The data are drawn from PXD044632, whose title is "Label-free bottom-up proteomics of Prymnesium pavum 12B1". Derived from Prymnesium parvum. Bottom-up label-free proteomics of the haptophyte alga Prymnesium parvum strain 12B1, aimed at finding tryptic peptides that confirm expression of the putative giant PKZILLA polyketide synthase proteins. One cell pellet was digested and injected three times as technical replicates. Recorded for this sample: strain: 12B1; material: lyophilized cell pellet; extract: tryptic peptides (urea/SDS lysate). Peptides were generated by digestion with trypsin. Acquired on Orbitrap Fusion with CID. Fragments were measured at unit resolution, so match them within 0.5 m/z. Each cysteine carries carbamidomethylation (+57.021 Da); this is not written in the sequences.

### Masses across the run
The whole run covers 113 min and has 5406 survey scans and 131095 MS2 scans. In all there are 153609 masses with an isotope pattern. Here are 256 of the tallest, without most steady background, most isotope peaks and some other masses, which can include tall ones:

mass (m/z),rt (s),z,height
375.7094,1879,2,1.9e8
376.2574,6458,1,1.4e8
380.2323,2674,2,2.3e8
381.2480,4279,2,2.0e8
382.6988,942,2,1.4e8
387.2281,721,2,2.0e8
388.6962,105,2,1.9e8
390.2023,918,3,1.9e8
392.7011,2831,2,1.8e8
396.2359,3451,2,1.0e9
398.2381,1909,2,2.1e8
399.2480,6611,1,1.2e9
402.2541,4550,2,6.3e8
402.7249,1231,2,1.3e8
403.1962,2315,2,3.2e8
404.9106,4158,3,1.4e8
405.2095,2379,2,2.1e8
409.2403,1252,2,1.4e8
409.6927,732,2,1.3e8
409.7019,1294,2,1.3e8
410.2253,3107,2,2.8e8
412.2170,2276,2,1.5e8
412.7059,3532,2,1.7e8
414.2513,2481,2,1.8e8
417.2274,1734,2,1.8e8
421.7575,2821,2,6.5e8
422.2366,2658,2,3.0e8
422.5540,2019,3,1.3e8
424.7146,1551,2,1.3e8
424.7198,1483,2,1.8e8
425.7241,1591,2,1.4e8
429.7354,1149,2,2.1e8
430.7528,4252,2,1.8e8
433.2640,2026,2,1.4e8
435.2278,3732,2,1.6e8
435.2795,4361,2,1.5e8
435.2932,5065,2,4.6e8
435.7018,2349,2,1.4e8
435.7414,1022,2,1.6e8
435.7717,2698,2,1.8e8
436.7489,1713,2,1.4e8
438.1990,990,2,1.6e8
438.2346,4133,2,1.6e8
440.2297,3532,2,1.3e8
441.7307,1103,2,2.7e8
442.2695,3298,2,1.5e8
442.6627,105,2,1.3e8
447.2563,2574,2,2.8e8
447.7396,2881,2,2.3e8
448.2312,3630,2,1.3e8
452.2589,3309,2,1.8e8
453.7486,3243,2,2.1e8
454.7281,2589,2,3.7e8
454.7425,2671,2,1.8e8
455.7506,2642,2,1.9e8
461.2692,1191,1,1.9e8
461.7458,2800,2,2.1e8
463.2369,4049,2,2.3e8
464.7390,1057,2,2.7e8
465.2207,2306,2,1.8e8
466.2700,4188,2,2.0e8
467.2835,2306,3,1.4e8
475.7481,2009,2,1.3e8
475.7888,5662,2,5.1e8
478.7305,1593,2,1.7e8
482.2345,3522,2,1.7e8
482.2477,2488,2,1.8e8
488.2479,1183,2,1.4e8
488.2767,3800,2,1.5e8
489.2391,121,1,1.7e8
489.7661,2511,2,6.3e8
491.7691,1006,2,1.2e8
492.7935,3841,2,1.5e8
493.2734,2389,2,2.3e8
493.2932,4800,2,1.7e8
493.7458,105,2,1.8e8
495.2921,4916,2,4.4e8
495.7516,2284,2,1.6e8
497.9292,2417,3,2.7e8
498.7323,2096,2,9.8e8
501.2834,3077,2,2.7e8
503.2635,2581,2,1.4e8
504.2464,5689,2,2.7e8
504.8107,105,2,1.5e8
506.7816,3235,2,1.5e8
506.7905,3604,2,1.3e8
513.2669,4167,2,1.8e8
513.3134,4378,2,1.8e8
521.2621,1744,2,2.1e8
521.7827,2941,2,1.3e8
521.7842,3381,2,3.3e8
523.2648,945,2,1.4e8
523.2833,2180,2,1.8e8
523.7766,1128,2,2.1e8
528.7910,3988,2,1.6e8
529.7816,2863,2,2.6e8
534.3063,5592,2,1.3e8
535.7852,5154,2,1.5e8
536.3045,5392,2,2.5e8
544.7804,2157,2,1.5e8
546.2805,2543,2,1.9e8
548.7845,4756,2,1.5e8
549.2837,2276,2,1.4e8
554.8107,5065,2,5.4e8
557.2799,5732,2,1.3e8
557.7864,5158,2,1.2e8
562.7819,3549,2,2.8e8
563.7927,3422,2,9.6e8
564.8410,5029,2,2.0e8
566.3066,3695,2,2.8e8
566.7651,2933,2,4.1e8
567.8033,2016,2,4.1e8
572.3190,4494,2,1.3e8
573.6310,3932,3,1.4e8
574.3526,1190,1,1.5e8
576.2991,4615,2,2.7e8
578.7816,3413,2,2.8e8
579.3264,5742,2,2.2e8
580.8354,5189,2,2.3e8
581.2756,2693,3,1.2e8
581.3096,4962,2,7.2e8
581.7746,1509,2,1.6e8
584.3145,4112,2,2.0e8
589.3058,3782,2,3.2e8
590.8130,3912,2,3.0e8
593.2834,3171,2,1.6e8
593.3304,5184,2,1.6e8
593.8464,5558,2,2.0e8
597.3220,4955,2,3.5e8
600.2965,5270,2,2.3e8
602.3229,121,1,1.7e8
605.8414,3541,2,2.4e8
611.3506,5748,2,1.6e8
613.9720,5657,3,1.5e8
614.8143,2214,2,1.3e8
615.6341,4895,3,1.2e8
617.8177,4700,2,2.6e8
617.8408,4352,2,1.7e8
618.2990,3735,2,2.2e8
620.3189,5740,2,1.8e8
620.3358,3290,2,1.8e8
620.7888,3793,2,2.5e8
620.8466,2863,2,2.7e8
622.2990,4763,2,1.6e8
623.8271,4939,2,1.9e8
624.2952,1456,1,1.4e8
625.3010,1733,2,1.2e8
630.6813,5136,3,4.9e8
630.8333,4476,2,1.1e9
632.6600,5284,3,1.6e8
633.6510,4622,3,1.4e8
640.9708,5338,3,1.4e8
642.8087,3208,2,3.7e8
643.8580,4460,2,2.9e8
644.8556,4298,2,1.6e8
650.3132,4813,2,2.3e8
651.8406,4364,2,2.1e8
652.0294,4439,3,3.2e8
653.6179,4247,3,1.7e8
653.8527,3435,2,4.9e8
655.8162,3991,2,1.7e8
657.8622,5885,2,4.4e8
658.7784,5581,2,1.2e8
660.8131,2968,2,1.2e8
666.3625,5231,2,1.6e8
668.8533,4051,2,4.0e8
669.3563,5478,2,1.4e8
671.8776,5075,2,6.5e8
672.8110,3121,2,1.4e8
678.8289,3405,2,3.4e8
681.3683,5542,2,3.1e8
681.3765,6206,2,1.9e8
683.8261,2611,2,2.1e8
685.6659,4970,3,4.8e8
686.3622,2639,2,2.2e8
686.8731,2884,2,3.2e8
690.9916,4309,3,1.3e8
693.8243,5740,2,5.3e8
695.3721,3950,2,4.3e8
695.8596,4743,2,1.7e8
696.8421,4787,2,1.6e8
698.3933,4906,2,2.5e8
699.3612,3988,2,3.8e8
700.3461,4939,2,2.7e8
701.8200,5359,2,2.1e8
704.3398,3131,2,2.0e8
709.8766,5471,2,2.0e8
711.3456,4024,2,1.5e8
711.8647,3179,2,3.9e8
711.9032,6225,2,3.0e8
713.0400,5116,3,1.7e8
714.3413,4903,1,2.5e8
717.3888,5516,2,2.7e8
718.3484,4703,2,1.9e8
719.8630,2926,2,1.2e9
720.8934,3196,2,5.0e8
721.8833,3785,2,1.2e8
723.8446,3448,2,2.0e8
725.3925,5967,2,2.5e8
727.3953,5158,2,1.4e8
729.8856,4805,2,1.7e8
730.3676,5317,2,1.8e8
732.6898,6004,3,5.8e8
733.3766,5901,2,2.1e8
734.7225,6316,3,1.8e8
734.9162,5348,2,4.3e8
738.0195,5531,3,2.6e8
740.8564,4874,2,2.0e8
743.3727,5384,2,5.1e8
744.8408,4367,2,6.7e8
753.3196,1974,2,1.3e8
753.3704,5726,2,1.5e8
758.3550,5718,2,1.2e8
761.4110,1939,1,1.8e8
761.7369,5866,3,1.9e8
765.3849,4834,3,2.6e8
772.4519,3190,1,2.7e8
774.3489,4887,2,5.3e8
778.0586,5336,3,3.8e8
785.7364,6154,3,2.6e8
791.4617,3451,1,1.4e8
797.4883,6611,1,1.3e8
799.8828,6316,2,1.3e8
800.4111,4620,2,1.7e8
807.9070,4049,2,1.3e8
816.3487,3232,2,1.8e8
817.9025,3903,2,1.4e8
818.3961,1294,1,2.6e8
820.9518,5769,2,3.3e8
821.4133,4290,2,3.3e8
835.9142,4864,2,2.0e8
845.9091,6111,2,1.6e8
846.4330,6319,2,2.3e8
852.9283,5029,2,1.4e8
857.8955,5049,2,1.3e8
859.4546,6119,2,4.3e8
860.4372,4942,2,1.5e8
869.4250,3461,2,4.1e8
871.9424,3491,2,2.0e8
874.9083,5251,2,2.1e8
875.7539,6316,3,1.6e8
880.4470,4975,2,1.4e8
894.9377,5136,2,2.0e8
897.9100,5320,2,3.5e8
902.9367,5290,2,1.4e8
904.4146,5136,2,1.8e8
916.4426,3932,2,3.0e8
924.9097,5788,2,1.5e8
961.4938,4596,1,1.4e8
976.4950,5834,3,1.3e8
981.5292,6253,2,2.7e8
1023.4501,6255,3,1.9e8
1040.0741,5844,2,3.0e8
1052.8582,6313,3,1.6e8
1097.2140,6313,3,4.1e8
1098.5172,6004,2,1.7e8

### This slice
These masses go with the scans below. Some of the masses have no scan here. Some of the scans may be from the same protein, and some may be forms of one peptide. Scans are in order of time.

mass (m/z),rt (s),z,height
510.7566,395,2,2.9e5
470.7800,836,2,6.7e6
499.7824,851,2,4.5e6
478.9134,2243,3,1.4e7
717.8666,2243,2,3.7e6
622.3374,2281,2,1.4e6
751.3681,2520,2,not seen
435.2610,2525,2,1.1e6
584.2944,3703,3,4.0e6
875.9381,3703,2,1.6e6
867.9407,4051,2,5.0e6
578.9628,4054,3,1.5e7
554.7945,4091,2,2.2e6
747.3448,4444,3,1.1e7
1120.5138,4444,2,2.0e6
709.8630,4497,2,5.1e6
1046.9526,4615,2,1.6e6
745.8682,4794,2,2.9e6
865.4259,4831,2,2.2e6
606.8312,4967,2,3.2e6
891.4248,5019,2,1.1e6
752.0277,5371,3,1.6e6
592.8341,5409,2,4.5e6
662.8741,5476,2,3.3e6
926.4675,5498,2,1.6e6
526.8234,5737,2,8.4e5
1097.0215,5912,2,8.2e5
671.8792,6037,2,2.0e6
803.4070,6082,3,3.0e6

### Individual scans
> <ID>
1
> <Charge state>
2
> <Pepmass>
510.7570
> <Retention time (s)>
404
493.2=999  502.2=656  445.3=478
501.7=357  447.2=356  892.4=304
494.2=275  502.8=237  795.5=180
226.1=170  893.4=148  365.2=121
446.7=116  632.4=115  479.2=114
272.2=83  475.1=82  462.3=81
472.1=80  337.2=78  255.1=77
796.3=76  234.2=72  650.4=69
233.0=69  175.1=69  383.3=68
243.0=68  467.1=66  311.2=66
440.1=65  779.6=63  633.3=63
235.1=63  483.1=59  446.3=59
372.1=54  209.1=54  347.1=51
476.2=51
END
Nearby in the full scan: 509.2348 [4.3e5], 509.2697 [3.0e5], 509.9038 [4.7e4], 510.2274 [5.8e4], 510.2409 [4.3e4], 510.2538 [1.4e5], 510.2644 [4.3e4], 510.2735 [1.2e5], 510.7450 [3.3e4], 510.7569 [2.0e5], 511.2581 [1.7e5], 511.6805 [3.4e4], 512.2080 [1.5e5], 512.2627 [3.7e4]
Best match: KPYGEAAER
Chance of being right: 0.99
Protein: Solute carrier family 35 member B1 (AB1Y20_015239, A0AB34JX87)
Annotation: y1 (175.1), b2-NH3 (209.1), b2 (226.1), b3-NH3 (372.1), parent-H2O++ (502.2), y6 (632.4), y6 13C (633.3), y7 (795.5), y7 13C (796.3), y8 (892.4), y8 13C (893.4)

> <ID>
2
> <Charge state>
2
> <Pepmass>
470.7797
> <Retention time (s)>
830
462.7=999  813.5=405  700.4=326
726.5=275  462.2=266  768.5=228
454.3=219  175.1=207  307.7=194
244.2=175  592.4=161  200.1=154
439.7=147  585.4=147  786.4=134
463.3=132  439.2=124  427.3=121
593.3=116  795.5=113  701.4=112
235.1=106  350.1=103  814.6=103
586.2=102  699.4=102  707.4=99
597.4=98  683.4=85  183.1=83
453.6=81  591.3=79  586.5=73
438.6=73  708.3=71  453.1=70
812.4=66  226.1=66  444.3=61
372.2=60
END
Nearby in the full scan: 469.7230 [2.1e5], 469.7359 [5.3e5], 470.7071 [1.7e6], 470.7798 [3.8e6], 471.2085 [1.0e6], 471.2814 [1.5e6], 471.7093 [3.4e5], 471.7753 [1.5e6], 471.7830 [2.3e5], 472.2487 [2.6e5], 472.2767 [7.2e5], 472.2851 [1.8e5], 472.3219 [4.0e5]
Best match: KLNPNNLK
Chance of being right: 0.90
Protein: Solute carrier family 35 member B1 (AB1Y20_015239, A0AB34JX87)
Annotation: y6++ (350.1), b4 (453.1), parent-NH3++ (462.7), y5 (585.4), y6 (699.4), y7-NH3 (795.5), y7 (812.4)

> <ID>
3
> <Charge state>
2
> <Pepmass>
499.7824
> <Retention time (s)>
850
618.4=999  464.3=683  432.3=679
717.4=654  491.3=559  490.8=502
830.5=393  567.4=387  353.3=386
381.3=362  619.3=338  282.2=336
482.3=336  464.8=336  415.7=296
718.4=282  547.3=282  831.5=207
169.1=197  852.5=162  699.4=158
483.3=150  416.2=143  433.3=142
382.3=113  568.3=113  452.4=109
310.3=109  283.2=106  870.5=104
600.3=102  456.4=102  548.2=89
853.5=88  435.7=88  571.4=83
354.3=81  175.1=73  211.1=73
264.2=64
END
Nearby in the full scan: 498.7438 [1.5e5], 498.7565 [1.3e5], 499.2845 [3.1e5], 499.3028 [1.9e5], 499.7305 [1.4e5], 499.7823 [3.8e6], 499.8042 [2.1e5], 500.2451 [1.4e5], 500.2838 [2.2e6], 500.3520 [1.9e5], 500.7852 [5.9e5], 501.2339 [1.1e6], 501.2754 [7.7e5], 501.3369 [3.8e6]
Best match: APLVADREK
Chance of being right: 0.99
Protein: a variant or close relative of Uncharacterized protein (AB1Y20_013468, A0AB34IIT3)
Annotation: b2 (169.1), b3-H2O (264.2), b3 (282.2), b4 (381.3), b4 13C (382.3), y7++ (415.7), y3 (432.3), y3 13C (433.3), b5 (452.4), y8++ (464.3), parent-H2O++ (490.8), y4 (547.3), y4 13C (548.2), b6 (567.4), b6 13C (568.3), y5 (618.4), y5 13C (619.3), y6-H2O (699.4), y6 (717.4), y6 13C (718.4), y7 (830.5), y7 13C (831.5), b8 (852.5), b8 13C (853.5)

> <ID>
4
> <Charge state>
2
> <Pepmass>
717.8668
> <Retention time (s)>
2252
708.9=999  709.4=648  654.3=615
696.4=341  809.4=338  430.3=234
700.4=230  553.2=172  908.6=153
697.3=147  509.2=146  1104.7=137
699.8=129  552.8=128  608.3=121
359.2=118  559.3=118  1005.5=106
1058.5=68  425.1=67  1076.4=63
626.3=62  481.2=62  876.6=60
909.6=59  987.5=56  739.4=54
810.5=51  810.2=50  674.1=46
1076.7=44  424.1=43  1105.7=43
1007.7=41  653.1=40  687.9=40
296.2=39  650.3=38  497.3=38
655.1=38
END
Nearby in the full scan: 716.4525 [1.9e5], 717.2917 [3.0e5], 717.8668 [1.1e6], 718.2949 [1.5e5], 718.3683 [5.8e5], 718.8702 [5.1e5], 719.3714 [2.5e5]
Best match: EGGSPVVLHEAPSR
Chance of being right: 0.99
Protein: a variant or close relative of Uncharacterized protein (AB1Y20_013468, A0AB34IIT3)
Annotation: y3 (359.2), y4 (430.3), b6-H2O (509.2), y10++ (553.2), y5 (559.3), b7-H2O (608.3), b7 (626.3), y6 (696.4), y6 13C (697.3), parent-H2O++ (708.9), b8 (739.4), y7 (809.4), b9 (876.6), y8 (908.6), y8 13C (909.6), b10-H2O (987.5), b10 (1005.5), y9 (1007.7), b11-H2O (1058.5), y10 (1104.7), y10 13C (1105.7)

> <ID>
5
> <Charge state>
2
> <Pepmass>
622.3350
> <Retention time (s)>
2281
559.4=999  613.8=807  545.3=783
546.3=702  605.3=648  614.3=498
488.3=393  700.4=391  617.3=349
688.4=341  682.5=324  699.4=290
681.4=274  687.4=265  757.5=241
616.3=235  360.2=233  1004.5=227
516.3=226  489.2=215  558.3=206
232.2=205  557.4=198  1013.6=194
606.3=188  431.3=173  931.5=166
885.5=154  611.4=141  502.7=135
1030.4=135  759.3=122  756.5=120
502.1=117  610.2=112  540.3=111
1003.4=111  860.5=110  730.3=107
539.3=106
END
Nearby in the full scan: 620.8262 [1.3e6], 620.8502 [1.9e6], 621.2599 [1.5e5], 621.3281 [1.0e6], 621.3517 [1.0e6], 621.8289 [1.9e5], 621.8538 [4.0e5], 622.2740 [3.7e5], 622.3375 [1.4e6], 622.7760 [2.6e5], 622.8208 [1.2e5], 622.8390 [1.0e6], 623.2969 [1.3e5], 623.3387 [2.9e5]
Best match: TLVATAAAGGAQGR
Chance of being right: 0.99
Protein: Methionine synthase reductase (AB1Y20_018845, A0AB34JTM8)
Annotation: y2 (232.2), y3 (360.2), y4 (431.3), y5 (488.3), b6-H2O (539.3), y6 (545.3), b6 (557.4), parent-H2O++ (613.8), parent-NH3++ (614.3), y7 (616.3), b8-H2O (681.4), y8 (687.4), b8 (699.4), b9 (756.5)

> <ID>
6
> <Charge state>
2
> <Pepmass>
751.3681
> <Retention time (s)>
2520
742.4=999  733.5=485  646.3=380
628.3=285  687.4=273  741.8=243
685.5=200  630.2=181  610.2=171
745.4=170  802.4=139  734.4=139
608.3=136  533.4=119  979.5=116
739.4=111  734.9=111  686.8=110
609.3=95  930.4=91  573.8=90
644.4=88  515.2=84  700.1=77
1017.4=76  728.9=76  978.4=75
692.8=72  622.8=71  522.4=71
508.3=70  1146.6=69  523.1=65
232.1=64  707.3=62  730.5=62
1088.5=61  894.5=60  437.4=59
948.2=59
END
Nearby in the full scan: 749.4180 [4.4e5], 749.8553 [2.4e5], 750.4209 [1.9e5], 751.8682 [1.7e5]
Best match: ELLESQGHGNYVR
Chance of being right: 0.99
Protein: GHMP kinase N-terminal domain-containing protein (AB1Y20_001671, A0AB34KCB5)
Annotation: b10++ or y4-H2O (533.4), y10++ (573.8), y5 (608.3), y11++ (630.2), y12++ (686.8), b7-H2O (739.4), parent-H2O++ (742.4), y6 (745.4), y7 (802.4), b8 (894.5), y8 (930.4), y9 (1017.4), y10 (1146.6)

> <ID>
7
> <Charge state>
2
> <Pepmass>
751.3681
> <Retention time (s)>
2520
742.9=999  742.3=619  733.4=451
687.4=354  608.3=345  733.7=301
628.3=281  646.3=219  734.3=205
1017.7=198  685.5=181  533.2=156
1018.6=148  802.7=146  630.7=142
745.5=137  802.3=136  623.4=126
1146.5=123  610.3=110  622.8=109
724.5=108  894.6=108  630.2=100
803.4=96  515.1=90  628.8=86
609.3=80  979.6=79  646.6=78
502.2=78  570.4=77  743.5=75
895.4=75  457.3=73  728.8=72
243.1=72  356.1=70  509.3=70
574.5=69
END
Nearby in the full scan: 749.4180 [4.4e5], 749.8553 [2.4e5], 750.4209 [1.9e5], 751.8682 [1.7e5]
The same precursor as scan 6 and at about the same time. The peaks in common include scan 6's b8, y5, y6, y7, y9, y10 and y11++.
Best match: ELLESQGHGNYVR
Chance of being right: 0.99
Protein: GHMP kinase N-terminal domain-containing protein (AB1Y20_001671, A0AB34KCB5)
Annotation: b2 (243.1), b3 (356.1), a4 (457.3), y9++ (509.3), y5 (608.3), y5 13C (609.3), y11++ (630.7), parent-H2O++ (742.3), y6 (745.5), y7 (802.7), b8 (894.6), b8 13C (895.4), y9 (1017.7), y9 13C (1018.6), y10 (1146.5)

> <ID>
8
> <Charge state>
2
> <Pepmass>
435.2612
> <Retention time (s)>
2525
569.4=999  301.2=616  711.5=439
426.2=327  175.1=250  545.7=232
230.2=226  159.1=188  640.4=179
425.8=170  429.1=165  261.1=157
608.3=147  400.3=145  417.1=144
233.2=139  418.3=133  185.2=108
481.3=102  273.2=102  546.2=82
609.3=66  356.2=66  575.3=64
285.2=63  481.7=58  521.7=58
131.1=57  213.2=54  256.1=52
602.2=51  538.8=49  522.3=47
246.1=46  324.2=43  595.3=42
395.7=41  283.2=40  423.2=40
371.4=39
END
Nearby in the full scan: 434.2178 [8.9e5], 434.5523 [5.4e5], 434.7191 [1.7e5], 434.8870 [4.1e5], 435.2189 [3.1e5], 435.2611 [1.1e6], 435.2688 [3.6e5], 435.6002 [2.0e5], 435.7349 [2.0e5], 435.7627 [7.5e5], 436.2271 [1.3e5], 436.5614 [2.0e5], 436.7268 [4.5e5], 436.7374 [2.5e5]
Best match: SAAAPLLAR
Chance of being right: 0.99
Protein: Methionine synthase reductase (AB1Y20_018845, A0AB34JTM8)
Annotation: a2 (131.1), b2 (159.1), y1 (175.1), b3 (230.2), y2 (246.1), a4 (273.2), b4-H2O (283.2), y5++ (285.2), b4 (301.2), y7++ (356.2), parent-H2O++ (426.2), y5 (569.4), y6 (640.4), y7 (711.5)

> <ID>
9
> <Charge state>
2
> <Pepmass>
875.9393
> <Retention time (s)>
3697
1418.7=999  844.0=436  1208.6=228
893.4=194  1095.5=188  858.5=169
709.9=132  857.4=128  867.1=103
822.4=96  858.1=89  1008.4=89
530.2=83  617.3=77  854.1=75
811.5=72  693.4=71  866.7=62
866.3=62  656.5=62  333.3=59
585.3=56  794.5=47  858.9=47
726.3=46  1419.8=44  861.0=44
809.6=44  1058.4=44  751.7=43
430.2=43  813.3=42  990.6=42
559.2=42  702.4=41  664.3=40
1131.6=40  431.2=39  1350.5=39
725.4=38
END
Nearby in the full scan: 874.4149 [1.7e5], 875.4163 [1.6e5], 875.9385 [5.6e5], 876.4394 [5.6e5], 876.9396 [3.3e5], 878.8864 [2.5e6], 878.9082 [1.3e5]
Best match: M(ox)GKPILSDAEYNQLR
Chance of being right: 0.99
Protein: Uncharacterized protein (AB1Y20_013468, A0AB34IIT3)
Annotation: b3 (333.3), b4 (430.2), y4 (530.2), b6 (656.5), y5 (693.4), y12++ (709.9), b7-H2O (725.4), b7-NH3 (726.3), y6 (822.4), b8 (858.5), parent-H2O++ (867.1), y7 (893.4), y8-H2O (990.6), y8 (1008.4), b10 (1058.4), y9 (1095.5), y10 (1208.6), y12 (1418.7), y12 13C (1419.8)

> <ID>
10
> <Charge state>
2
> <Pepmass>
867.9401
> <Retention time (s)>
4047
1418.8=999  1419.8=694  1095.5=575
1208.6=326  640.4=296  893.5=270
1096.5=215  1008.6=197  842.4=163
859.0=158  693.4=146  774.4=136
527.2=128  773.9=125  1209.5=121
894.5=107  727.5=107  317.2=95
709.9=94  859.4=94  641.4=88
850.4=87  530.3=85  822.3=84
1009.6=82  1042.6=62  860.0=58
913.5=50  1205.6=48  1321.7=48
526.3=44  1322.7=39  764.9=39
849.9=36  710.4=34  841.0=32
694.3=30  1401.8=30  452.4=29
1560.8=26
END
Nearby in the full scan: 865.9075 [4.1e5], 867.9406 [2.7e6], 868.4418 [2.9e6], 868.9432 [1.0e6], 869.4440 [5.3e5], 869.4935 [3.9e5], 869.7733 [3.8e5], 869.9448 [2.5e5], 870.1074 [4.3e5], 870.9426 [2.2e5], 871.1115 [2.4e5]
Against scan 9, this peptide measures about 16.00 Da lighter. Shared peaks include that scan's y5, y6, y7, y8, y9, y10, y12 and y12++. Moved by the same mass: scan 9's b3 to 317.2, b6 to 640.4, b8 to 842.4, b10 to 1042.6.
Best match: MGKPILSDAEYNQLR
Chance of being right: 0.99
Protein: Uncharacterized protein (AB1Y20_013468, A0AB34IIT3)
Annotation: b3 (317.2), b5 (527.2), y4 (530.3), b6 (640.4), b6 13C (641.4), y5 (693.4), y5 13C (694.3), y12++ (709.9), b7-NH3 (710.4), b7 (727.5), y13-H2O++ (764.9), y13++ (773.9), y6 (822.3), b8 (842.4), parent-H2O++ (859.0), y7 (893.5), y7 13C (894.5), b9 (913.5), y8 (1008.6), y8 13C (1009.6), b10 (1042.6), y9 (1095.5), y9 13C (1096.5), b11 (1205.6), y10 (1208.6), y10 13C (1209.5), y11 (1321.7), y11 13C (1322.7), y12-NH3 (1401.8), y12 (1418.8), y12 13C (1419.8), b14 (1560.8)

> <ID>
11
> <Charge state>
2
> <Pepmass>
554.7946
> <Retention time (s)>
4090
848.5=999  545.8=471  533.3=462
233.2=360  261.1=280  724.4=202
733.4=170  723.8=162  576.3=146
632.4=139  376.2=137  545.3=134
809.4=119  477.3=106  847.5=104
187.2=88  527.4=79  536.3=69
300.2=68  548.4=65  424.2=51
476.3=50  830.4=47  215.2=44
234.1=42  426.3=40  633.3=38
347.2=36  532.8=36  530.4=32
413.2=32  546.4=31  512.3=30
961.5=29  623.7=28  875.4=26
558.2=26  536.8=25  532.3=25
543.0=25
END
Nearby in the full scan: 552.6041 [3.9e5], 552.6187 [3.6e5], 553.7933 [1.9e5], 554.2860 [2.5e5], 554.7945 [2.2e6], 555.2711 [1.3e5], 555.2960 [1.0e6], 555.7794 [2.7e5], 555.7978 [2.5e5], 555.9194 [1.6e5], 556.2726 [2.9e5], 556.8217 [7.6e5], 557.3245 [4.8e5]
Best match: FLDTVGEISK
Chance of being right: 0.99
Protein: WW domain-containing protein (AB1Y20_000045, A0AB34K594)
Annotation: a2 (233.2), y2 (234.1), b2 (261.1), y3 (347.2), b3 (376.2), y4 (476.3), b4 (477.3), y5 (533.3), parent-H2O++ (545.8), a5 (548.4), b5-H2O (558.2), b5 (576.3), y6 (632.4), b6 (633.3), y7 (733.4), y8-H2O (830.4), a8 (847.5), y8 (848.5), b8 (875.4), y9 (961.5)

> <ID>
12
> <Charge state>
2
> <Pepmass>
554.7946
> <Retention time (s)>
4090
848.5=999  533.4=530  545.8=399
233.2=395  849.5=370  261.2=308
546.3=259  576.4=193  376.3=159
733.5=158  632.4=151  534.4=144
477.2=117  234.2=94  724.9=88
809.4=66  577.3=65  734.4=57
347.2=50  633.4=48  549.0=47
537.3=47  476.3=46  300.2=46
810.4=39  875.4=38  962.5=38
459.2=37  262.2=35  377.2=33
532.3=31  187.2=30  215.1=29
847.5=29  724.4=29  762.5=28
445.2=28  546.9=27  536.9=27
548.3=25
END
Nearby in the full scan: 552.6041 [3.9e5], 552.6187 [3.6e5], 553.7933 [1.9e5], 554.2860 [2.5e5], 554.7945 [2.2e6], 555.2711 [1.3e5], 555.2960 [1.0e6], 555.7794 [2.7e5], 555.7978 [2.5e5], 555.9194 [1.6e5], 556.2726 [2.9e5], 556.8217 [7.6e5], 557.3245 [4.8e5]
Same precursor as scan 11 and at about the same time. Recurring here: scan 11's b8, y2, y3, y4, y5, y6, y7 and y8.
Best match: FLDTVGEISK
Chance of being right: 0.99
Protein: WW domain-containing protein (AB1Y20_000045, A0AB34K594)
Annotation: a2 (233.2), y2 (234.2), b2 (261.2), y3 (347.2), b3 (376.3), b3 13C (377.2), y4 (476.3), b4 (477.2), y5 (533.4), y5 13C (534.4), parent-H2O++ (545.8), b5 (576.4), b5 13C (577.3), y6 (632.4), b6 (633.4), y7 (733.5), b7 (762.5), a8 (847.5), y8 (848.5), y8 13C (849.5), b8 (875.4), b9 (962.5)

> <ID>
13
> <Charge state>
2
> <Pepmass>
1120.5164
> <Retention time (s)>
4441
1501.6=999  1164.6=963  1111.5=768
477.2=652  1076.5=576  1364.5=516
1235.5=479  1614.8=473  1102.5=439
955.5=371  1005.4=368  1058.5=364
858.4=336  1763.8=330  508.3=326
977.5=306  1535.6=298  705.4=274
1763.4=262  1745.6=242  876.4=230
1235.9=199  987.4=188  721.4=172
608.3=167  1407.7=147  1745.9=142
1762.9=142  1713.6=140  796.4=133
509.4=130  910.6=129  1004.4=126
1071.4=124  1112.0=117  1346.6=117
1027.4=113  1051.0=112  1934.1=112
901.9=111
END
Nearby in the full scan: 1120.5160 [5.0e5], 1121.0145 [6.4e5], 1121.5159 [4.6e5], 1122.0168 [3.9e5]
Best match: EGGSPVVLHEAPSCDLDGICK
Chance of being right: 0.99
Protein: Uncharacterized protein (AB1Y20_013468, A0AB34IIT3)
Annotation: y4 (477.2), b7-H2O (608.3), y6 (705.4), b8-H2O (721.4), b9-H2O (858.4), b9 (876.4), b18-H2O++ (901.9), y17++ (955.5), b10-H2O (987.4), b10 (1005.4), y19++ (1027.4), b11-H2O (1058.5), b11 (1076.5), parent-H2O++ (1111.5), y10 (1164.6), y11 (1235.5), y12-H2O (1346.6), y12 (1364.5), y13 (1501.6), b15 (1535.6), y14 (1614.8), y15 (1713.6), b17-H2O (1745.9), b17 (1763.8)

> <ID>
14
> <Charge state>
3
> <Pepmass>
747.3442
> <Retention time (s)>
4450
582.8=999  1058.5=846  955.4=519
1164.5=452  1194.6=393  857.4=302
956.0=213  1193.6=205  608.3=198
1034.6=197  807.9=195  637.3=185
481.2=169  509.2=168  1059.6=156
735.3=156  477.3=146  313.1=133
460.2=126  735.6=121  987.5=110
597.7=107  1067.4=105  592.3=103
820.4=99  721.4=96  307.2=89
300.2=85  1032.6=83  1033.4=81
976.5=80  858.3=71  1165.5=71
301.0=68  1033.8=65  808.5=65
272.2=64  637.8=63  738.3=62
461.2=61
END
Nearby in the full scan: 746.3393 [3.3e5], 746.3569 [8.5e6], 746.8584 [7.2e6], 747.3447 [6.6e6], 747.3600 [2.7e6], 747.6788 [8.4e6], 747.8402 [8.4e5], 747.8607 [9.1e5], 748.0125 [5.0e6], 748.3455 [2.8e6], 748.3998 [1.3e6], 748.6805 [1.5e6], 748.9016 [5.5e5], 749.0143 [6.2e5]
The same neutral mass as scan 13, at another charge and at about the same time. Shared peaks include scan 13's y4, y10 and y17++.
Best match: EGGSPVVLHEAPSCDLDGICK
Chance of being right: 0.90
Protein: Uncharacterized protein (AB1Y20_013468, A0AB34IIT3)
Annotation: y2 (307.2), b4-H2O (313.1), y4-NH3 (460.2), y4 (477.3), b6-H2O (509.2), y10++ (582.8), y5 (592.3), b7-H2O (608.3), y17+++ (637.3), b8-H2O (721.4), y14++ (807.9), y7 (820.4), y15++ (857.4), y17++ (955.4), b11-H2O (1058.5), b11-H2O 13C (1059.6), y9 (1067.4), y10 (1164.5), y10 13C (1165.5)

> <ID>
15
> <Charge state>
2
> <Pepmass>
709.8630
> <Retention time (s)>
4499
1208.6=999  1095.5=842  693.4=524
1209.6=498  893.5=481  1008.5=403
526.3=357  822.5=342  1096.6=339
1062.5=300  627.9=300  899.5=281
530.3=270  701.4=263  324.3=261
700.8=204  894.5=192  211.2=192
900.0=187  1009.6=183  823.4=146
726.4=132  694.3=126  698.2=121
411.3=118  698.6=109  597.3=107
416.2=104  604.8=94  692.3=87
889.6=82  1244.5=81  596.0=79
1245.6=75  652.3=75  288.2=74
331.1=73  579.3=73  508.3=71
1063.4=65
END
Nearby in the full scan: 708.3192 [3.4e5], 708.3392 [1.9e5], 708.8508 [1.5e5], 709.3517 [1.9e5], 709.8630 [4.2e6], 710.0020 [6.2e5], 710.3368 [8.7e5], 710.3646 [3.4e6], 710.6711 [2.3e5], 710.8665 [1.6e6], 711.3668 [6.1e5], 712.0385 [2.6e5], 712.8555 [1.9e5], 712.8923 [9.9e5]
Against scan 10, this peptide measures about 316.15 Da lighter. The peaks in common include that scan's y4, y5, y6, y7, y8, y9 and y10. Moved by the same mass: scan 10's b5 to 211.2 (b2 here), b6 to 324.3 (b3 here), b7 to 411.3 (b4 here), b8 to 526.3 (b5 here), b9 to 597.3 (b6 here).
Best match: PILSDAEYNQLR
Chance of being right: 0.99
Protein: Uncharacterized protein (AB1Y20_013468, A0AB34IIT3)
Annotation: b2 (211.2), y2 (288.2), b3 (324.3), b4 (411.3), y3 (416.2), b5-H2O (508.3), b5 (526.3), y4 (530.3), b6-H2O (579.3), y10-H2O++ (596.0), b6 (597.3), y10++ (604.8), y11-H2O++ (652.3), y5 (693.4), y5 13C (694.3), parent-H2O++ (700.8), b7 (726.4), y6 (822.5), y6 13C (823.4), b8 (889.6), y7 (893.5), y7 13C (894.5), y8 (1008.5), y8 13C (1009.6), y9 (1095.5), y9 13C (1096.6), y10 (1208.6), y10 13C (1209.6)

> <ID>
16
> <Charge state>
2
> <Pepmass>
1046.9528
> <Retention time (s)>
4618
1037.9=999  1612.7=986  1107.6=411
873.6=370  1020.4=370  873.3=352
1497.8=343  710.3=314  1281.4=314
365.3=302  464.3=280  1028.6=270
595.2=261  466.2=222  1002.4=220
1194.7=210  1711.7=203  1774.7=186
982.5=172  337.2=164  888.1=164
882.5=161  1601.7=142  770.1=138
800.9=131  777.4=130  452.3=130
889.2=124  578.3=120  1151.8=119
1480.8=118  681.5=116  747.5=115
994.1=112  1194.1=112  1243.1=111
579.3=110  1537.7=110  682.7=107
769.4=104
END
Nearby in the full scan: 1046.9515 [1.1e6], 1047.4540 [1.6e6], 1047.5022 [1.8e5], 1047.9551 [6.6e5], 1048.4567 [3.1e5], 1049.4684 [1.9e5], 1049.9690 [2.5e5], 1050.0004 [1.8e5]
Best match: QGPVVDSESSSFYDEYQR
Chance of being right: 0.99
Protein: Uncharacterized protein (AB1Y20_013468, A0AB34IIT3)
Annotation: b4-NH3 (365.3), b5-NH3 (464.3), y3 (466.2), b6-H2O or y4-NH3 (578.3), y4 (595.2), y5 (710.3), y6 (873.6), b9-NH3 (882.5), y7-H2O (1002.4), y7 (1020.4), parent-H2O++ (1037.9), y8 (1107.6), y9 (1194.7), y10 (1281.4), y12 (1497.8), y13 (1612.7), y14 (1711.7)

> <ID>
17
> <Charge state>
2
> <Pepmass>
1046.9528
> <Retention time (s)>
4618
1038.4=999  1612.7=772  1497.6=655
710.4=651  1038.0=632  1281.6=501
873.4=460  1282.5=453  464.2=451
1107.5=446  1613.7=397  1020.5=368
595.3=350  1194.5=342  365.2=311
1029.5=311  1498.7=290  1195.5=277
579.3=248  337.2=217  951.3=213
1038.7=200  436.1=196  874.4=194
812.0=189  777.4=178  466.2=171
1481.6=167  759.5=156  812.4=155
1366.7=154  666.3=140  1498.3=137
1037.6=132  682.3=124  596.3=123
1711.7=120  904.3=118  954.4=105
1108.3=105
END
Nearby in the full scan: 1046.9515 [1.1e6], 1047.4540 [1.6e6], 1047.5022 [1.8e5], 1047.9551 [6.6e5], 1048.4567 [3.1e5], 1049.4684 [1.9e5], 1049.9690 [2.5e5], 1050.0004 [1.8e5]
The same precursor as scan 16 and at about the same time. Shared peaks include that scan's y6, y7, y8, y9, y10, y12, y13 and y14.
Best match: QGPVVDSESSSFYDEYQR
Chance of being right: 0.99
Protein: Uncharacterized protein (AB1Y20_013468, A0AB34IIT3)
Annotation: b4-NH3 (365.2), b5-NH3 (464.2), y3 (466.2), b6-NH3 (579.3), y4 (595.3), b7-NH3 (666.3), y5 (710.4), b8 (812.4), y6 (873.4), y6 13C (874.4), y16++ (954.4), y7 (1020.5), parent-H2O++ (1038.4), y8 (1107.5), y8 13C (1108.3), y9 (1194.5), y9 13C (1195.5), y10 (1281.6), y10 13C (1282.5), b13-NH3 (1366.7), b14-NH3 (1481.6), y12 (1497.6), b14 (1498.7), y13 (1612.7), y13 13C (1613.7), y14 (1711.7)

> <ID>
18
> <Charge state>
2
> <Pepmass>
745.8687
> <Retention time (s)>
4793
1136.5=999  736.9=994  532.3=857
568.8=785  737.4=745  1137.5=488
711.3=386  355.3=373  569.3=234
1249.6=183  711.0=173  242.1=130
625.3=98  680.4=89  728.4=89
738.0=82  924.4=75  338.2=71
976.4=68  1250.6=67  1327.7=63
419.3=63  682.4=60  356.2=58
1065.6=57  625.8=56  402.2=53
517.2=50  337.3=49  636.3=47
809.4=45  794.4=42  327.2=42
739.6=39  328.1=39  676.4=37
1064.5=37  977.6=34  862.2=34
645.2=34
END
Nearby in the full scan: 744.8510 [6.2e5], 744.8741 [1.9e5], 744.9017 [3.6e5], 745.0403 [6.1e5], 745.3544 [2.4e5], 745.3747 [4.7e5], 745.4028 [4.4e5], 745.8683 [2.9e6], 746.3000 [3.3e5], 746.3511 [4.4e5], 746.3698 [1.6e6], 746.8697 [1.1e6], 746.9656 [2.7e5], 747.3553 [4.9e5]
Best match: QLLPDDEYEQLK
Chance of being right: 0.99
Protein: Uncharacterized protein (AB1Y20_013468, A0AB34IIT3)
Annotation: b2 (242.1), a3 (327.2), b3-H2O (337.3), b3-NH3 (338.2), b3 (355.3), b3 13C (356.2), y4 (517.2), y9++ (568.8), y10++ (625.3), y5 (680.4), b6 (682.4), parent-H2O++ (736.9), b7-NH3 (794.4), y6 (809.4), y7 (924.4), y9 (1136.5), y9 13C (1137.5), y10 (1249.6), y10 13C (1250.6), b11-NH3 (1327.7)

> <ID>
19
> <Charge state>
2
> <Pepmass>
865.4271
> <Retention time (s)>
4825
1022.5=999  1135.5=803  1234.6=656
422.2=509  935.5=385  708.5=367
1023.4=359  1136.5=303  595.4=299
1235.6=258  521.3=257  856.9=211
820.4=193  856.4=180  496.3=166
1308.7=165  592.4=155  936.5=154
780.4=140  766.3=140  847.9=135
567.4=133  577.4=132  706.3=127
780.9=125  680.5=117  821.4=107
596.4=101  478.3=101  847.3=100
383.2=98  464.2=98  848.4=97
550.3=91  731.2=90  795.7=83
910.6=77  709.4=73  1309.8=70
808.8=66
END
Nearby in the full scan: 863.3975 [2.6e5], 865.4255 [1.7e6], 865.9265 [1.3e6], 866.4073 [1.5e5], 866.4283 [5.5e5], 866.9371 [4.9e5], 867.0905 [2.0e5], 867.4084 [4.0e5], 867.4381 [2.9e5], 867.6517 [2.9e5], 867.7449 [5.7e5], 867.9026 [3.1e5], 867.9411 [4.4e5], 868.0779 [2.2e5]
Best match: LGPDIVLSDNNAVCSR
Chance of being right: 0.99
Protein: Uncharacterized protein (AB1Y20_014167, A0AB34ICX2)
Annotation: b4 (383.2), y3 (422.2), b5-H2O (478.3), b5 (496.3), y4 (521.3), a6 (567.4), b6-H2O (577.4), y5 (592.4), b6 (595.4), b6 13C (596.4), a7 (680.5), y6 (706.3), b7 (708.5), b7 13C (709.4), y14++ (780.4), y15++ (808.8), y7 (820.4), y7 13C (821.4), parent-H2O++ (856.4), b9 (910.6), y8 (935.5), y8 13C (936.5), y9 (1022.5), y9 13C (1023.4), y10 (1135.5), y10 13C (1136.5), y11 (1234.6), y11 13C (1235.6), b13 (1308.7), b13 13C (1309.8)

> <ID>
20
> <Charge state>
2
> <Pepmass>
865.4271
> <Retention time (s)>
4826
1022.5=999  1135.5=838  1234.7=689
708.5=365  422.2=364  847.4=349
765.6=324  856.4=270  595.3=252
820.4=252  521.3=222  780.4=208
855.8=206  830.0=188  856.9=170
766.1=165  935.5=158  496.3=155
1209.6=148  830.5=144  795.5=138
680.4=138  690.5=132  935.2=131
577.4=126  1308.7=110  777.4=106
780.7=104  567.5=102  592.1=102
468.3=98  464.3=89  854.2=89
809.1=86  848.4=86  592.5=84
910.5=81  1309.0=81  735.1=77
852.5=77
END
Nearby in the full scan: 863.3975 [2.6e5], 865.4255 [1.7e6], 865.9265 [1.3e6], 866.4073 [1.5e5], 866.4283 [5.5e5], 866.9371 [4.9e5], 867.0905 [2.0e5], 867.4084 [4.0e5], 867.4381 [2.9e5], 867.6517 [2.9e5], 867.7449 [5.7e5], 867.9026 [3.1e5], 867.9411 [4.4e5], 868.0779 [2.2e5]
Same precursor as scan 19 and at about the same time. Shared peaks include scan 19's y4, y7, y8, y9, y10, y11, y14++ and y15++.
Best match: LGPDIVLSDNNAVCSR
Chance of being right: 0.99
Protein: Uncharacterized protein (AB1Y20_014167, A0AB34ICX2)
Annotation: y3 (422.2), y8++ or a5 (468.3), b5 (496.3), y4 (521.3), b6-H2O (577.4), b6 (595.3), a7 (680.4), b7-H2O (690.5), b7 (708.5), b14++ (735.1), b8-H2O (777.4), y14++ (780.4), b8 (795.5), y15++ (809.1), y7 (820.4), parent-H2O++ (856.4), b9 (910.5), y8 (935.5), y9 (1022.5), y10 (1135.5), b12 (1209.6), y11 (1234.7), b13 (1308.7)

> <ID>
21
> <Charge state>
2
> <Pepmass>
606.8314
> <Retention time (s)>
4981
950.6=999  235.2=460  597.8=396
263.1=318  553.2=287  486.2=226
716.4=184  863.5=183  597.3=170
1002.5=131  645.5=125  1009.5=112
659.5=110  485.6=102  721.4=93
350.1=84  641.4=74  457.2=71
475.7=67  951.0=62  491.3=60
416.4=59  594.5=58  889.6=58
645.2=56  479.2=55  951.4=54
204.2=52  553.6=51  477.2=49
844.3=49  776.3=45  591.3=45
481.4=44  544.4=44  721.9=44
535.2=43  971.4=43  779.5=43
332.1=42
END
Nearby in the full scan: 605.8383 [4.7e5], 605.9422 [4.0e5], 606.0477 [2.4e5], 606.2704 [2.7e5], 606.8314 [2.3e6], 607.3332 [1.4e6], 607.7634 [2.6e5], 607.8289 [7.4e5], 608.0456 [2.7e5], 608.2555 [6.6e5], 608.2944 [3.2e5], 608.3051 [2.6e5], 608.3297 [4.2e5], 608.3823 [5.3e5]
Best match: YVSFATQVLGK
Chance of being right: 0.99
Protein: Solute carrier family 35 member B1 (AB1Y20_015239, A0AB34JX87)
Annotation: y2 (204.2), a2 (235.2), b2 (263.1), b3-H2O (332.1), b3 (350.1), y4 (416.4), y9++ (475.7), b4-H2O (479.2), y5 (544.4), parent-H2O++ (597.8), a6 (641.4), y6 (645.5), y7 (716.4), b7-H2O (779.5), y8 (863.5), y9 (950.6), b9 (1009.5)

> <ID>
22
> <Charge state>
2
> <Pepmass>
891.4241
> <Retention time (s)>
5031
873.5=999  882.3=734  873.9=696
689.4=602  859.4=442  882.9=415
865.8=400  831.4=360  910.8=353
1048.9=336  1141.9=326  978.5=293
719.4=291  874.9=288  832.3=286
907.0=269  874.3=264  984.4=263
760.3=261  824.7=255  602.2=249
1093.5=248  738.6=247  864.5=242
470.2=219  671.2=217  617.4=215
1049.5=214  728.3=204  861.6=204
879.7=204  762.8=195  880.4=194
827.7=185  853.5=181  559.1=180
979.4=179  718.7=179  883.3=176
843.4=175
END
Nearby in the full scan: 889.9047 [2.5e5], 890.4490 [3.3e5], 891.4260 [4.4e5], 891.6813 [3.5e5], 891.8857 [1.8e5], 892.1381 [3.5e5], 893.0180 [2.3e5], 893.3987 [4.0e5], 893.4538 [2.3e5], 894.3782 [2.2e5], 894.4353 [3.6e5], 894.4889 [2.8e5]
Best match: SGISQM(ox)LAM(ox)AASNEALR
Chance of being right: 0.99
Protein: Uncharacterized protein (AB1Y20_009764, A0AB34K6U8)
Annotation: y4-H2O (470.2), b6-H2O or y5 (602.2), y6 (689.4), y13++ (719.4), y7 (760.3), y14++ (762.8), y8 (831.4), parent-H2O++ (882.3), y9 (978.5), y9 13C (979.4), y10 (1049.5), b11 (1093.5)

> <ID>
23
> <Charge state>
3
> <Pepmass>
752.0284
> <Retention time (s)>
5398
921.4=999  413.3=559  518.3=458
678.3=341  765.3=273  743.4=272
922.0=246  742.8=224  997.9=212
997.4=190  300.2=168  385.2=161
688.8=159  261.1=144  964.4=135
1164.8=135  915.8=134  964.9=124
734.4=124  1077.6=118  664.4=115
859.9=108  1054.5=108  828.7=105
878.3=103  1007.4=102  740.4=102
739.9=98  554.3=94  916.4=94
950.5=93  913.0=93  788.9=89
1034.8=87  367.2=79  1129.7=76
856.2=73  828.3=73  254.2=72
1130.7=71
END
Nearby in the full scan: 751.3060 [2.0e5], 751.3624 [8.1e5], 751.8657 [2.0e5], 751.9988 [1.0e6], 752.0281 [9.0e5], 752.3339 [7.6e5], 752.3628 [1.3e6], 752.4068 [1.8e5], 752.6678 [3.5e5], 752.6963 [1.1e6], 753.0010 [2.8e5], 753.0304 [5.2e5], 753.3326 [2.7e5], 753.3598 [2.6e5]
Best match: EGIIPGPPTGNTLELSCPNCK
Chance of being right: 0.90
Protein: Uncharacterized protein (AB1Y20_013468, A0AB34IIT3)
Annotation: b3 (300.2), a4 (385.2), b4 (413.3), y4 (518.3), b7 (664.4), y5 (678.3), b14++ (688.8), b8-H2O (743.4), y6 (765.3), b16++ (788.9), y7 (878.3), y17++ (921.4), y8 (1007.4), y19++ (1034.8), b20++ (1054.5)

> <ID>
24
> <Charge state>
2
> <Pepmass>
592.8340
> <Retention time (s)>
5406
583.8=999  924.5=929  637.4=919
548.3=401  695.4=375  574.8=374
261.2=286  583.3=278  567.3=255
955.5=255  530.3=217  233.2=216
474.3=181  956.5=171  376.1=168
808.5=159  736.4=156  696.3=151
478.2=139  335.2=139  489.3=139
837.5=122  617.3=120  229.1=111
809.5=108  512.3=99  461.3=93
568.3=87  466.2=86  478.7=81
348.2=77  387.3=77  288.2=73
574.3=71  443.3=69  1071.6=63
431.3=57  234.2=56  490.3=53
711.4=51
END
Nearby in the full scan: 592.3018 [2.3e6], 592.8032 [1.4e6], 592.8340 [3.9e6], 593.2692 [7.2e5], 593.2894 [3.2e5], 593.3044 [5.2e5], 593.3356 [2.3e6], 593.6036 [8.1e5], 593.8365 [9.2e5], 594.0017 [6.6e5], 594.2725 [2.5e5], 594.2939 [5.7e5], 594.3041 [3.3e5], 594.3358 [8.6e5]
Best match: IFSTVYSVLR
Chance of being right: 0.99
Protein: Solute carrier family 35 member B1 (AB1Y20_015239, A0AB34JX87)
Annotation: a2 (233.2), b2 (261.2), y2 (288.2), b3 (348.2), y3 (387.3), b4-H2O (431.3), y4 (474.3), b5-H2O (530.3), b5 (548.3), parent-H2O++ (583.8), y5 (637.4), b6 (711.4), y6 (736.4), y7 (837.5), y8 (924.5), y9 (1071.6)

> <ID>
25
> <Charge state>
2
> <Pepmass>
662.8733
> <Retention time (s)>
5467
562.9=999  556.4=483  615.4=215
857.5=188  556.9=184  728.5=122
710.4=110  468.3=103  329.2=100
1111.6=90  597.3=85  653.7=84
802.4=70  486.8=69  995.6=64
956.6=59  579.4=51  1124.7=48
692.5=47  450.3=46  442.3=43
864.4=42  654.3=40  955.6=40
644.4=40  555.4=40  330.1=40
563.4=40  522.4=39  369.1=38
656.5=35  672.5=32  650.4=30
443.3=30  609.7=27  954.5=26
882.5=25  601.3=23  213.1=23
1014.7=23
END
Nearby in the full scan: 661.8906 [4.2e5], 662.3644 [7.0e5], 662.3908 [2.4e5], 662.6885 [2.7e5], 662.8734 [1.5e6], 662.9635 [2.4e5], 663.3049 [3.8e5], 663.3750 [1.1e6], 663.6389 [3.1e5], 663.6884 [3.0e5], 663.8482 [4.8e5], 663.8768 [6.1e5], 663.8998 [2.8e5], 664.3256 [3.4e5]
Best match: SLPAVEIPTELR
Chance of being right: 0.90
Protein: Uncharacterized protein (AB1Y20_009764, A0AB34K6U8)
Annotation: b4 (369.1), b5-H2O (450.3), b5 (468.3), y10++ (562.9), b6-H2O (579.4), b6 (597.3), y5 (615.4), parent-H2O++ (653.7), b7-H2O (692.5), b7 (710.4), y6 (728.5), y7 (857.5), y8 (956.6), y10 (1124.7)

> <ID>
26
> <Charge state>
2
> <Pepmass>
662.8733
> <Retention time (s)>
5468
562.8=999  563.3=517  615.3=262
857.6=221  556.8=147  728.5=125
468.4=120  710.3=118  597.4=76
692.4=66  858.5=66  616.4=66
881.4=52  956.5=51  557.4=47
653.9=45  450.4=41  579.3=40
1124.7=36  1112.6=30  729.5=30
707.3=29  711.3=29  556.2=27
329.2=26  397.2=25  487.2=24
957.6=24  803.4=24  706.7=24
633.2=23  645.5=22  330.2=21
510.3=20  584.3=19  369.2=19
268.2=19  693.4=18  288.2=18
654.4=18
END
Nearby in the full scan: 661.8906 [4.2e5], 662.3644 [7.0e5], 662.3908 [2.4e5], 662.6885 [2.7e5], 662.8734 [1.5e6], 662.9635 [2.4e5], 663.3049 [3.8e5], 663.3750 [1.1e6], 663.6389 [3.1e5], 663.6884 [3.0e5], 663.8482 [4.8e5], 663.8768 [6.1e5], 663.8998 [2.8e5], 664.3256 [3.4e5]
Same precursor as scan 25 and at about the same time. Shared peaks include that scan's b5, b7, y5, y6, y7, y8, y10 and y10++.
Best match: SLPAVEIPTELR
Chance of being right: 0.99
Protein: Uncharacterized protein (AB1Y20_009764, A0AB34K6U8)
Annotation: y2 (288.2), b4 (369.2), b5-H2O (450.4), b5 (468.4), y10++ (562.8), b6-H2O (579.3), y5 (615.3), y5 13C (616.4), parent-H2O++ (653.9), b7-H2O (692.4), b7 (710.3), y6 (728.5), y6 13C (729.5), y7 (857.6), y7 13C (858.5), y8 (956.5), y8 13C (957.6), y10 (1124.7)

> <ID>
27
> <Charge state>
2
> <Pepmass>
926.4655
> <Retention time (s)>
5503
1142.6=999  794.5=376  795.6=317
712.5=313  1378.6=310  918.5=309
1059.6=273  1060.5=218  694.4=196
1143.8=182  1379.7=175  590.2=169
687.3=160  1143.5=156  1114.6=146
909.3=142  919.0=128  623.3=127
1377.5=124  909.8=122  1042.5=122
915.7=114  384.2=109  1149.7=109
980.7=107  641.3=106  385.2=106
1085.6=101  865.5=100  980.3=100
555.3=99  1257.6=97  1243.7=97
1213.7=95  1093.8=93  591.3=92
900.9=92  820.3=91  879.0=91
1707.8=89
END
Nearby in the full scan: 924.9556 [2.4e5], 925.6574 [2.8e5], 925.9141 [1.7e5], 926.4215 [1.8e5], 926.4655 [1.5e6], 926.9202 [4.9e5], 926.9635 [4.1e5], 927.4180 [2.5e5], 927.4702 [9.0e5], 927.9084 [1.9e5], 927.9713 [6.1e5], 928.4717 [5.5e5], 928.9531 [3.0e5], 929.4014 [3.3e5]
Best match: unknown

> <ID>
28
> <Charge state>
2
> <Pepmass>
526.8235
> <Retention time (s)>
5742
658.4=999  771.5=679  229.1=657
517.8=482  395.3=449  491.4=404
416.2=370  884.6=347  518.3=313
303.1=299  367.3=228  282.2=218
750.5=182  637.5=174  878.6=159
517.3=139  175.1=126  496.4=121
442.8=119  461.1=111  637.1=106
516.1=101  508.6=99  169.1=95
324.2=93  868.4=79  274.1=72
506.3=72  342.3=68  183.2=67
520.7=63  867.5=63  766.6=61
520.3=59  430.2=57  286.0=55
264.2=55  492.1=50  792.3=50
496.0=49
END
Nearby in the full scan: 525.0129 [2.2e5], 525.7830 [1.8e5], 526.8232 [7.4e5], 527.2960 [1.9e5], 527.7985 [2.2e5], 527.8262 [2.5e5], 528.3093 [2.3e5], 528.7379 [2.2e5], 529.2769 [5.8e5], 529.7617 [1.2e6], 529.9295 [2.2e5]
Best match: APLLELLQR
Chance of being right: 0.99
Protein: Methionine synthase reductase (AB1Y20_018845, A0AB34JTM8)
Annotation: b2 (169.1), y1 (175.1), b3-H2O (264.2), b3 (282.2), y2 (303.1), a4 (367.3), b4 (395.3), y3 (416.2), y7++ (442.8), y8++ (491.4), b5-H2O (506.3), parent-H2O++ (517.8), b6 (637.5), y5 (658.4), b7 (750.5), y6 (771.5), y7-NH3 (867.5), b8 (878.6), y7 (884.6)

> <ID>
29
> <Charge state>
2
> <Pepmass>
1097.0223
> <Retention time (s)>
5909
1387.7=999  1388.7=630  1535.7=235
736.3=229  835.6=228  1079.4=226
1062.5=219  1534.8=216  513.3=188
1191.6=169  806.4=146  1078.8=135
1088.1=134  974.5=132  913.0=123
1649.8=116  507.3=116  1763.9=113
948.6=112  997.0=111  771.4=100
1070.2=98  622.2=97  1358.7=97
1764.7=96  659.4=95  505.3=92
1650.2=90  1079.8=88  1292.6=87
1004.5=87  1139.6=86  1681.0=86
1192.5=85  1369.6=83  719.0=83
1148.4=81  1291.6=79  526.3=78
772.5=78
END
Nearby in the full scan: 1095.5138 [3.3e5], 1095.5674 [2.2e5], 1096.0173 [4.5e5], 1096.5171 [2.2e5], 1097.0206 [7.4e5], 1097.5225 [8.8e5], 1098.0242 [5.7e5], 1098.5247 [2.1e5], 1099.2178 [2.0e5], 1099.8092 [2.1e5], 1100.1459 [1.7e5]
Best match: WATANDFPVENIVNDGTTTK
Chance of being right: 0.99
Protein: GHMP kinase N-terminal domain-containing protein (AB1Y20_001671, A0AB34KCB5)
Annotation: y5 (507.3), b5-H2O (526.3), y6 (622.2), b6 (659.4), y7 (736.3), b7 (806.4), y8 (835.6), y9 (948.6), a9 (974.5), y10 (1062.5), parent-H2O++ (1088.1), y11 (1191.6), y11 13C (1192.5), b12 (1358.7), y13 (1387.7), y13 13C (1388.7), y14 (1534.8), y14 13C (1535.7), y15 (1649.8), y16 (1763.9)

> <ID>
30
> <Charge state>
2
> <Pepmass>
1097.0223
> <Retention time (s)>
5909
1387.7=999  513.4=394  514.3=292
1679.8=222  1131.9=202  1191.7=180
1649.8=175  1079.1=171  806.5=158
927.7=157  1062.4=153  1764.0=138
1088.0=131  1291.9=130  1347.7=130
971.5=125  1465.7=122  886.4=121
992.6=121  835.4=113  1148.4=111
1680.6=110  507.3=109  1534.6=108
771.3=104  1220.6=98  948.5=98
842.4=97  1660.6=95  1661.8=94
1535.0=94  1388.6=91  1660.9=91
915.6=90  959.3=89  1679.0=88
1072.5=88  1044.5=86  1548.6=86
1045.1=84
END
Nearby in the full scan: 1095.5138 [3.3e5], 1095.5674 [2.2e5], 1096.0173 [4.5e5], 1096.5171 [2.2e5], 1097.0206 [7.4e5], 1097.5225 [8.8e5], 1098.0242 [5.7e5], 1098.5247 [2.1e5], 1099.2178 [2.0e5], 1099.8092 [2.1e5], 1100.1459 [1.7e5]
Same precursor as scan 29 and at about the same time. The peaks in common include that scan's y8, y9, y10, y11, y13, y14, y15 and y16.
Best match: WATANDFPVENIVNDGTTTK
Chance of being right: 0.90
Protein: GHMP kinase N-terminal domain-containing protein (AB1Y20_001671, A0AB34KCB5)
Annotation: y5 (507.3), b7 (806.5), y8 (835.4), b8-NH3 (886.4), y9 (948.5), y10-H2O (1044.5), y10 (1062.4), parent-H2O++ (1088.0), y11 (1191.7), y13 (1387.7), y13 13C (1388.6), y14 (1534.6), y15 (1649.8), y16 (1764.0)

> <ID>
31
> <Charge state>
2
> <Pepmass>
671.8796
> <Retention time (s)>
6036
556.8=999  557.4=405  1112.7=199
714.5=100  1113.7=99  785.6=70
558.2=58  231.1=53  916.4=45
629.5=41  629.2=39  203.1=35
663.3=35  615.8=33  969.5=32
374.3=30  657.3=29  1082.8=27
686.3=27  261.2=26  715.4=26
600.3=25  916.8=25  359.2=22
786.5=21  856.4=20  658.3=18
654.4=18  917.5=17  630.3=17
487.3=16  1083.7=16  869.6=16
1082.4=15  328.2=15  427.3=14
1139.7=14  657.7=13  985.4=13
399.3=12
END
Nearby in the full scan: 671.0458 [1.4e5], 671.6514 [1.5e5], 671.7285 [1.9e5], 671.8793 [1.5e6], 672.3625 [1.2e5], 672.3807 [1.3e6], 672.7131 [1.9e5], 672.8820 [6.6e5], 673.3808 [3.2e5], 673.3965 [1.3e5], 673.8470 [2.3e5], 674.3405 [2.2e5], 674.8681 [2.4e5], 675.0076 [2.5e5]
Best match: MVPVMAGGLLLGGK
Chance of being right: 0.99
Protein: Solute carrier family 35 member B1 (AB1Y20_015239, A0AB34JX87)
Annotation: a2 (203.1), b2 (231.1), y3 (261.2), b3 (328.2), y4 (374.3), b4 (427.3), y5 (487.3), y12++ (556.8), b5 (558.2), y6 (600.3), b6 (629.2), y7 (657.3), b7 (686.3), y8 (714.5), y9 (785.6), y9 13C (786.5), b9 (856.4), y10 (916.4), b10 (969.5), y12 (1112.7), y12 13C (1113.7), b12 (1139.7)

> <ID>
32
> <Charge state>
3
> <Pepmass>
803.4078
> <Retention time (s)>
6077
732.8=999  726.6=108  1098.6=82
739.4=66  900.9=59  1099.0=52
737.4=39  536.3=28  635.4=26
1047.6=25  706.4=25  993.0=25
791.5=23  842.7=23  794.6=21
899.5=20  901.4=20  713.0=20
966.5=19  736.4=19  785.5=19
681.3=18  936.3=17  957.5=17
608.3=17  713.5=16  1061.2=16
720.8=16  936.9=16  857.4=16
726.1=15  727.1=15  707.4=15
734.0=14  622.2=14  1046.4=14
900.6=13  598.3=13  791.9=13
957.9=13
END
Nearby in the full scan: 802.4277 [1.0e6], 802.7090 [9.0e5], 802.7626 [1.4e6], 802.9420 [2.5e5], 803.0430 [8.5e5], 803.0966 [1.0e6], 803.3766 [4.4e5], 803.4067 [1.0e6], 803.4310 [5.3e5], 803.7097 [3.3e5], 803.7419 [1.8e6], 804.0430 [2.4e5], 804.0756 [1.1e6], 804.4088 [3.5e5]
Best match: LVPNALSDPNDFGSLADLHGISR
Chance of being right: 0.60
Protein: GHMP kinase N-terminal domain-containing protein (AB1Y20_001671, A0AB34KCB5), if the peptide is right
Annotation: y21+++ (732.8), y17++ (900.9), y19++ (993.0), y21++ (1098.6)

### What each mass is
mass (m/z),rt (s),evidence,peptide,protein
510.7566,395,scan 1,KPYGEAAER,Solute carrier family 35 member B1 (A0AB34JX87)
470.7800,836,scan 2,KLNPNNLK,Solute carrier family 35 member B1 (A0AB34JX87)
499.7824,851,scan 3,APLVADREK,a variant or close relative of Uncharacterized protein (A0AB34IIT3)
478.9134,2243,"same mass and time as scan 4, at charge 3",EGGSPVVLHEAPSR,a variant or close relative of Uncharacterized protein (A0AB34IIT3)
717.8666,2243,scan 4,EGGSPVVLHEAPSR,a variant or close relative of Uncharacterized protein (A0AB34IIT3)
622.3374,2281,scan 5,TLVATAAAGGAQGR,Methionine synthase reductase (A0AB34JTM8)
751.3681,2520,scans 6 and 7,ELLESQGHGNYVR,GHMP kinase N-terminal domain-containing protein (A0AB34KCB5)
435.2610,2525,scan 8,SAAAPLLAR,Methionine synthase reductase (A0AB34JTM8)
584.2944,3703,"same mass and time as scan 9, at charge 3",M(ox)GKPILSDAEYNQLR,Uncharacterized protein (A0AB34IIT3)
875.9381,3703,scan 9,M(ox)GKPILSDAEYNQLR,Uncharacterized protein (A0AB34IIT3)
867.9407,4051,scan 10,MGKPILSDAEYNQLR,Uncharacterized protein (A0AB34IIT3)
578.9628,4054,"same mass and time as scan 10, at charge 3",MGKPILSDAEYNQLR,Uncharacterized protein (A0AB34IIT3)
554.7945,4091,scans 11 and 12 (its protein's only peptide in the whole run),FLDTVGEISK,WW domain-containing protein (A0AB34K594) (rests on one peptide)
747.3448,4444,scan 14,EGGSPVVLHEAPSCDLDGICK,Uncharacterized protein (A0AB34IIT3)
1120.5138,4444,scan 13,EGGSPVVLHEAPSCDLDGICK,Uncharacterized protein (A0AB34IIT3)
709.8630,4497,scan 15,PILSDAEYNQLR,Uncharacterized protein (A0AB34IIT3)
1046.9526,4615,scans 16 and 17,QGPVVDSESSSFYDEYQR,Uncharacterized protein (A0AB34IIT3)
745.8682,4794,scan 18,QLLPDDEYEQLK,Uncharacterized protein (A0AB34IIT3)
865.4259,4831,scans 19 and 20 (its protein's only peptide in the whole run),LGPDIVLSDNNAVCSR,Uncharacterized protein (A0AB34ICX2) (rests on one peptide)
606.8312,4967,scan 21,YVSFATQVLGK,Solute carrier family 35 member B1 (A0AB34JX87)
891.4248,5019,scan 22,SGISQM(ox)LAM(ox)AASNEALR,Uncharacterized protein (A0AB34K6U8)
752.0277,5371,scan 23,EGIIPGPPTGNTLELSCPNCK,Uncharacterized protein (A0AB34IIT3)
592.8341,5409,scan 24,IFSTVYSVLR,Solute carrier family 35 member B1 (A0AB34JX87)
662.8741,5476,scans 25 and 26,SLPAVEIPTELR,Uncharacterized protein (A0AB34K6U8)
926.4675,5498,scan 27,unknown,-
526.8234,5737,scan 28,APLLELLQR,Methionine synthase reductase (A0AB34JTM8)
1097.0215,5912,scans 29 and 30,WATANDFPVENIVNDGTTTK,GHMP kinase N-terminal domain-containing protein (A0AB34KCB5)
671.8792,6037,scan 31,MVPVMAGGLLLGGK,Solute carrier family 35 member B1 (A0AB34JX87)
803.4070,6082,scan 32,LVPNALSDPNDFGSLADLHGISR (uncertain),"GHMP kinase N-terminal domain-containing protein (A0AB34KCB5), if the peptide is right"

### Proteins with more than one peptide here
- Scans 1, 2, 21, 24 and 31: 5 peptides of Solute carrier family 35 member B1 (AB1Y20_015239, A0AB34JX87). These scans cover residues 33-41, 99-109, 113-126, 190-197 and 279-288 of its 347 residues.
- Scans 3, 4, 9, 10, 13, 14, 15, 16, 17, 18 and 23: 8 peptides of Uncharacterized protein (AB1Y20_013468, A0AB34IIT3) or of its close relatives.
- Scans 5, 8 and 28: 3 peptides of Methionine synthase reductase (AB1Y20_018845, A0AB34JTM8). These scans cover residues 201-209, 346-359 and 370-378 of its 645 residues.
- Scans 6, 7, 29 and 30: 2 peptides of GHMP kinase N-terminal domain-containing protein (AB1Y20_001671, A0AB34KCB5). These scans cover residues 79-98 and 460-472 of its 619 residues. Scan 32 may belong here too.
- Scans 22, 25 and 26: 2 peptides of Uncharacterized protein (AB1Y20_009764, A0AB34K6U8). These scans cover residues 134-145 and 217-233 of its 247 residues.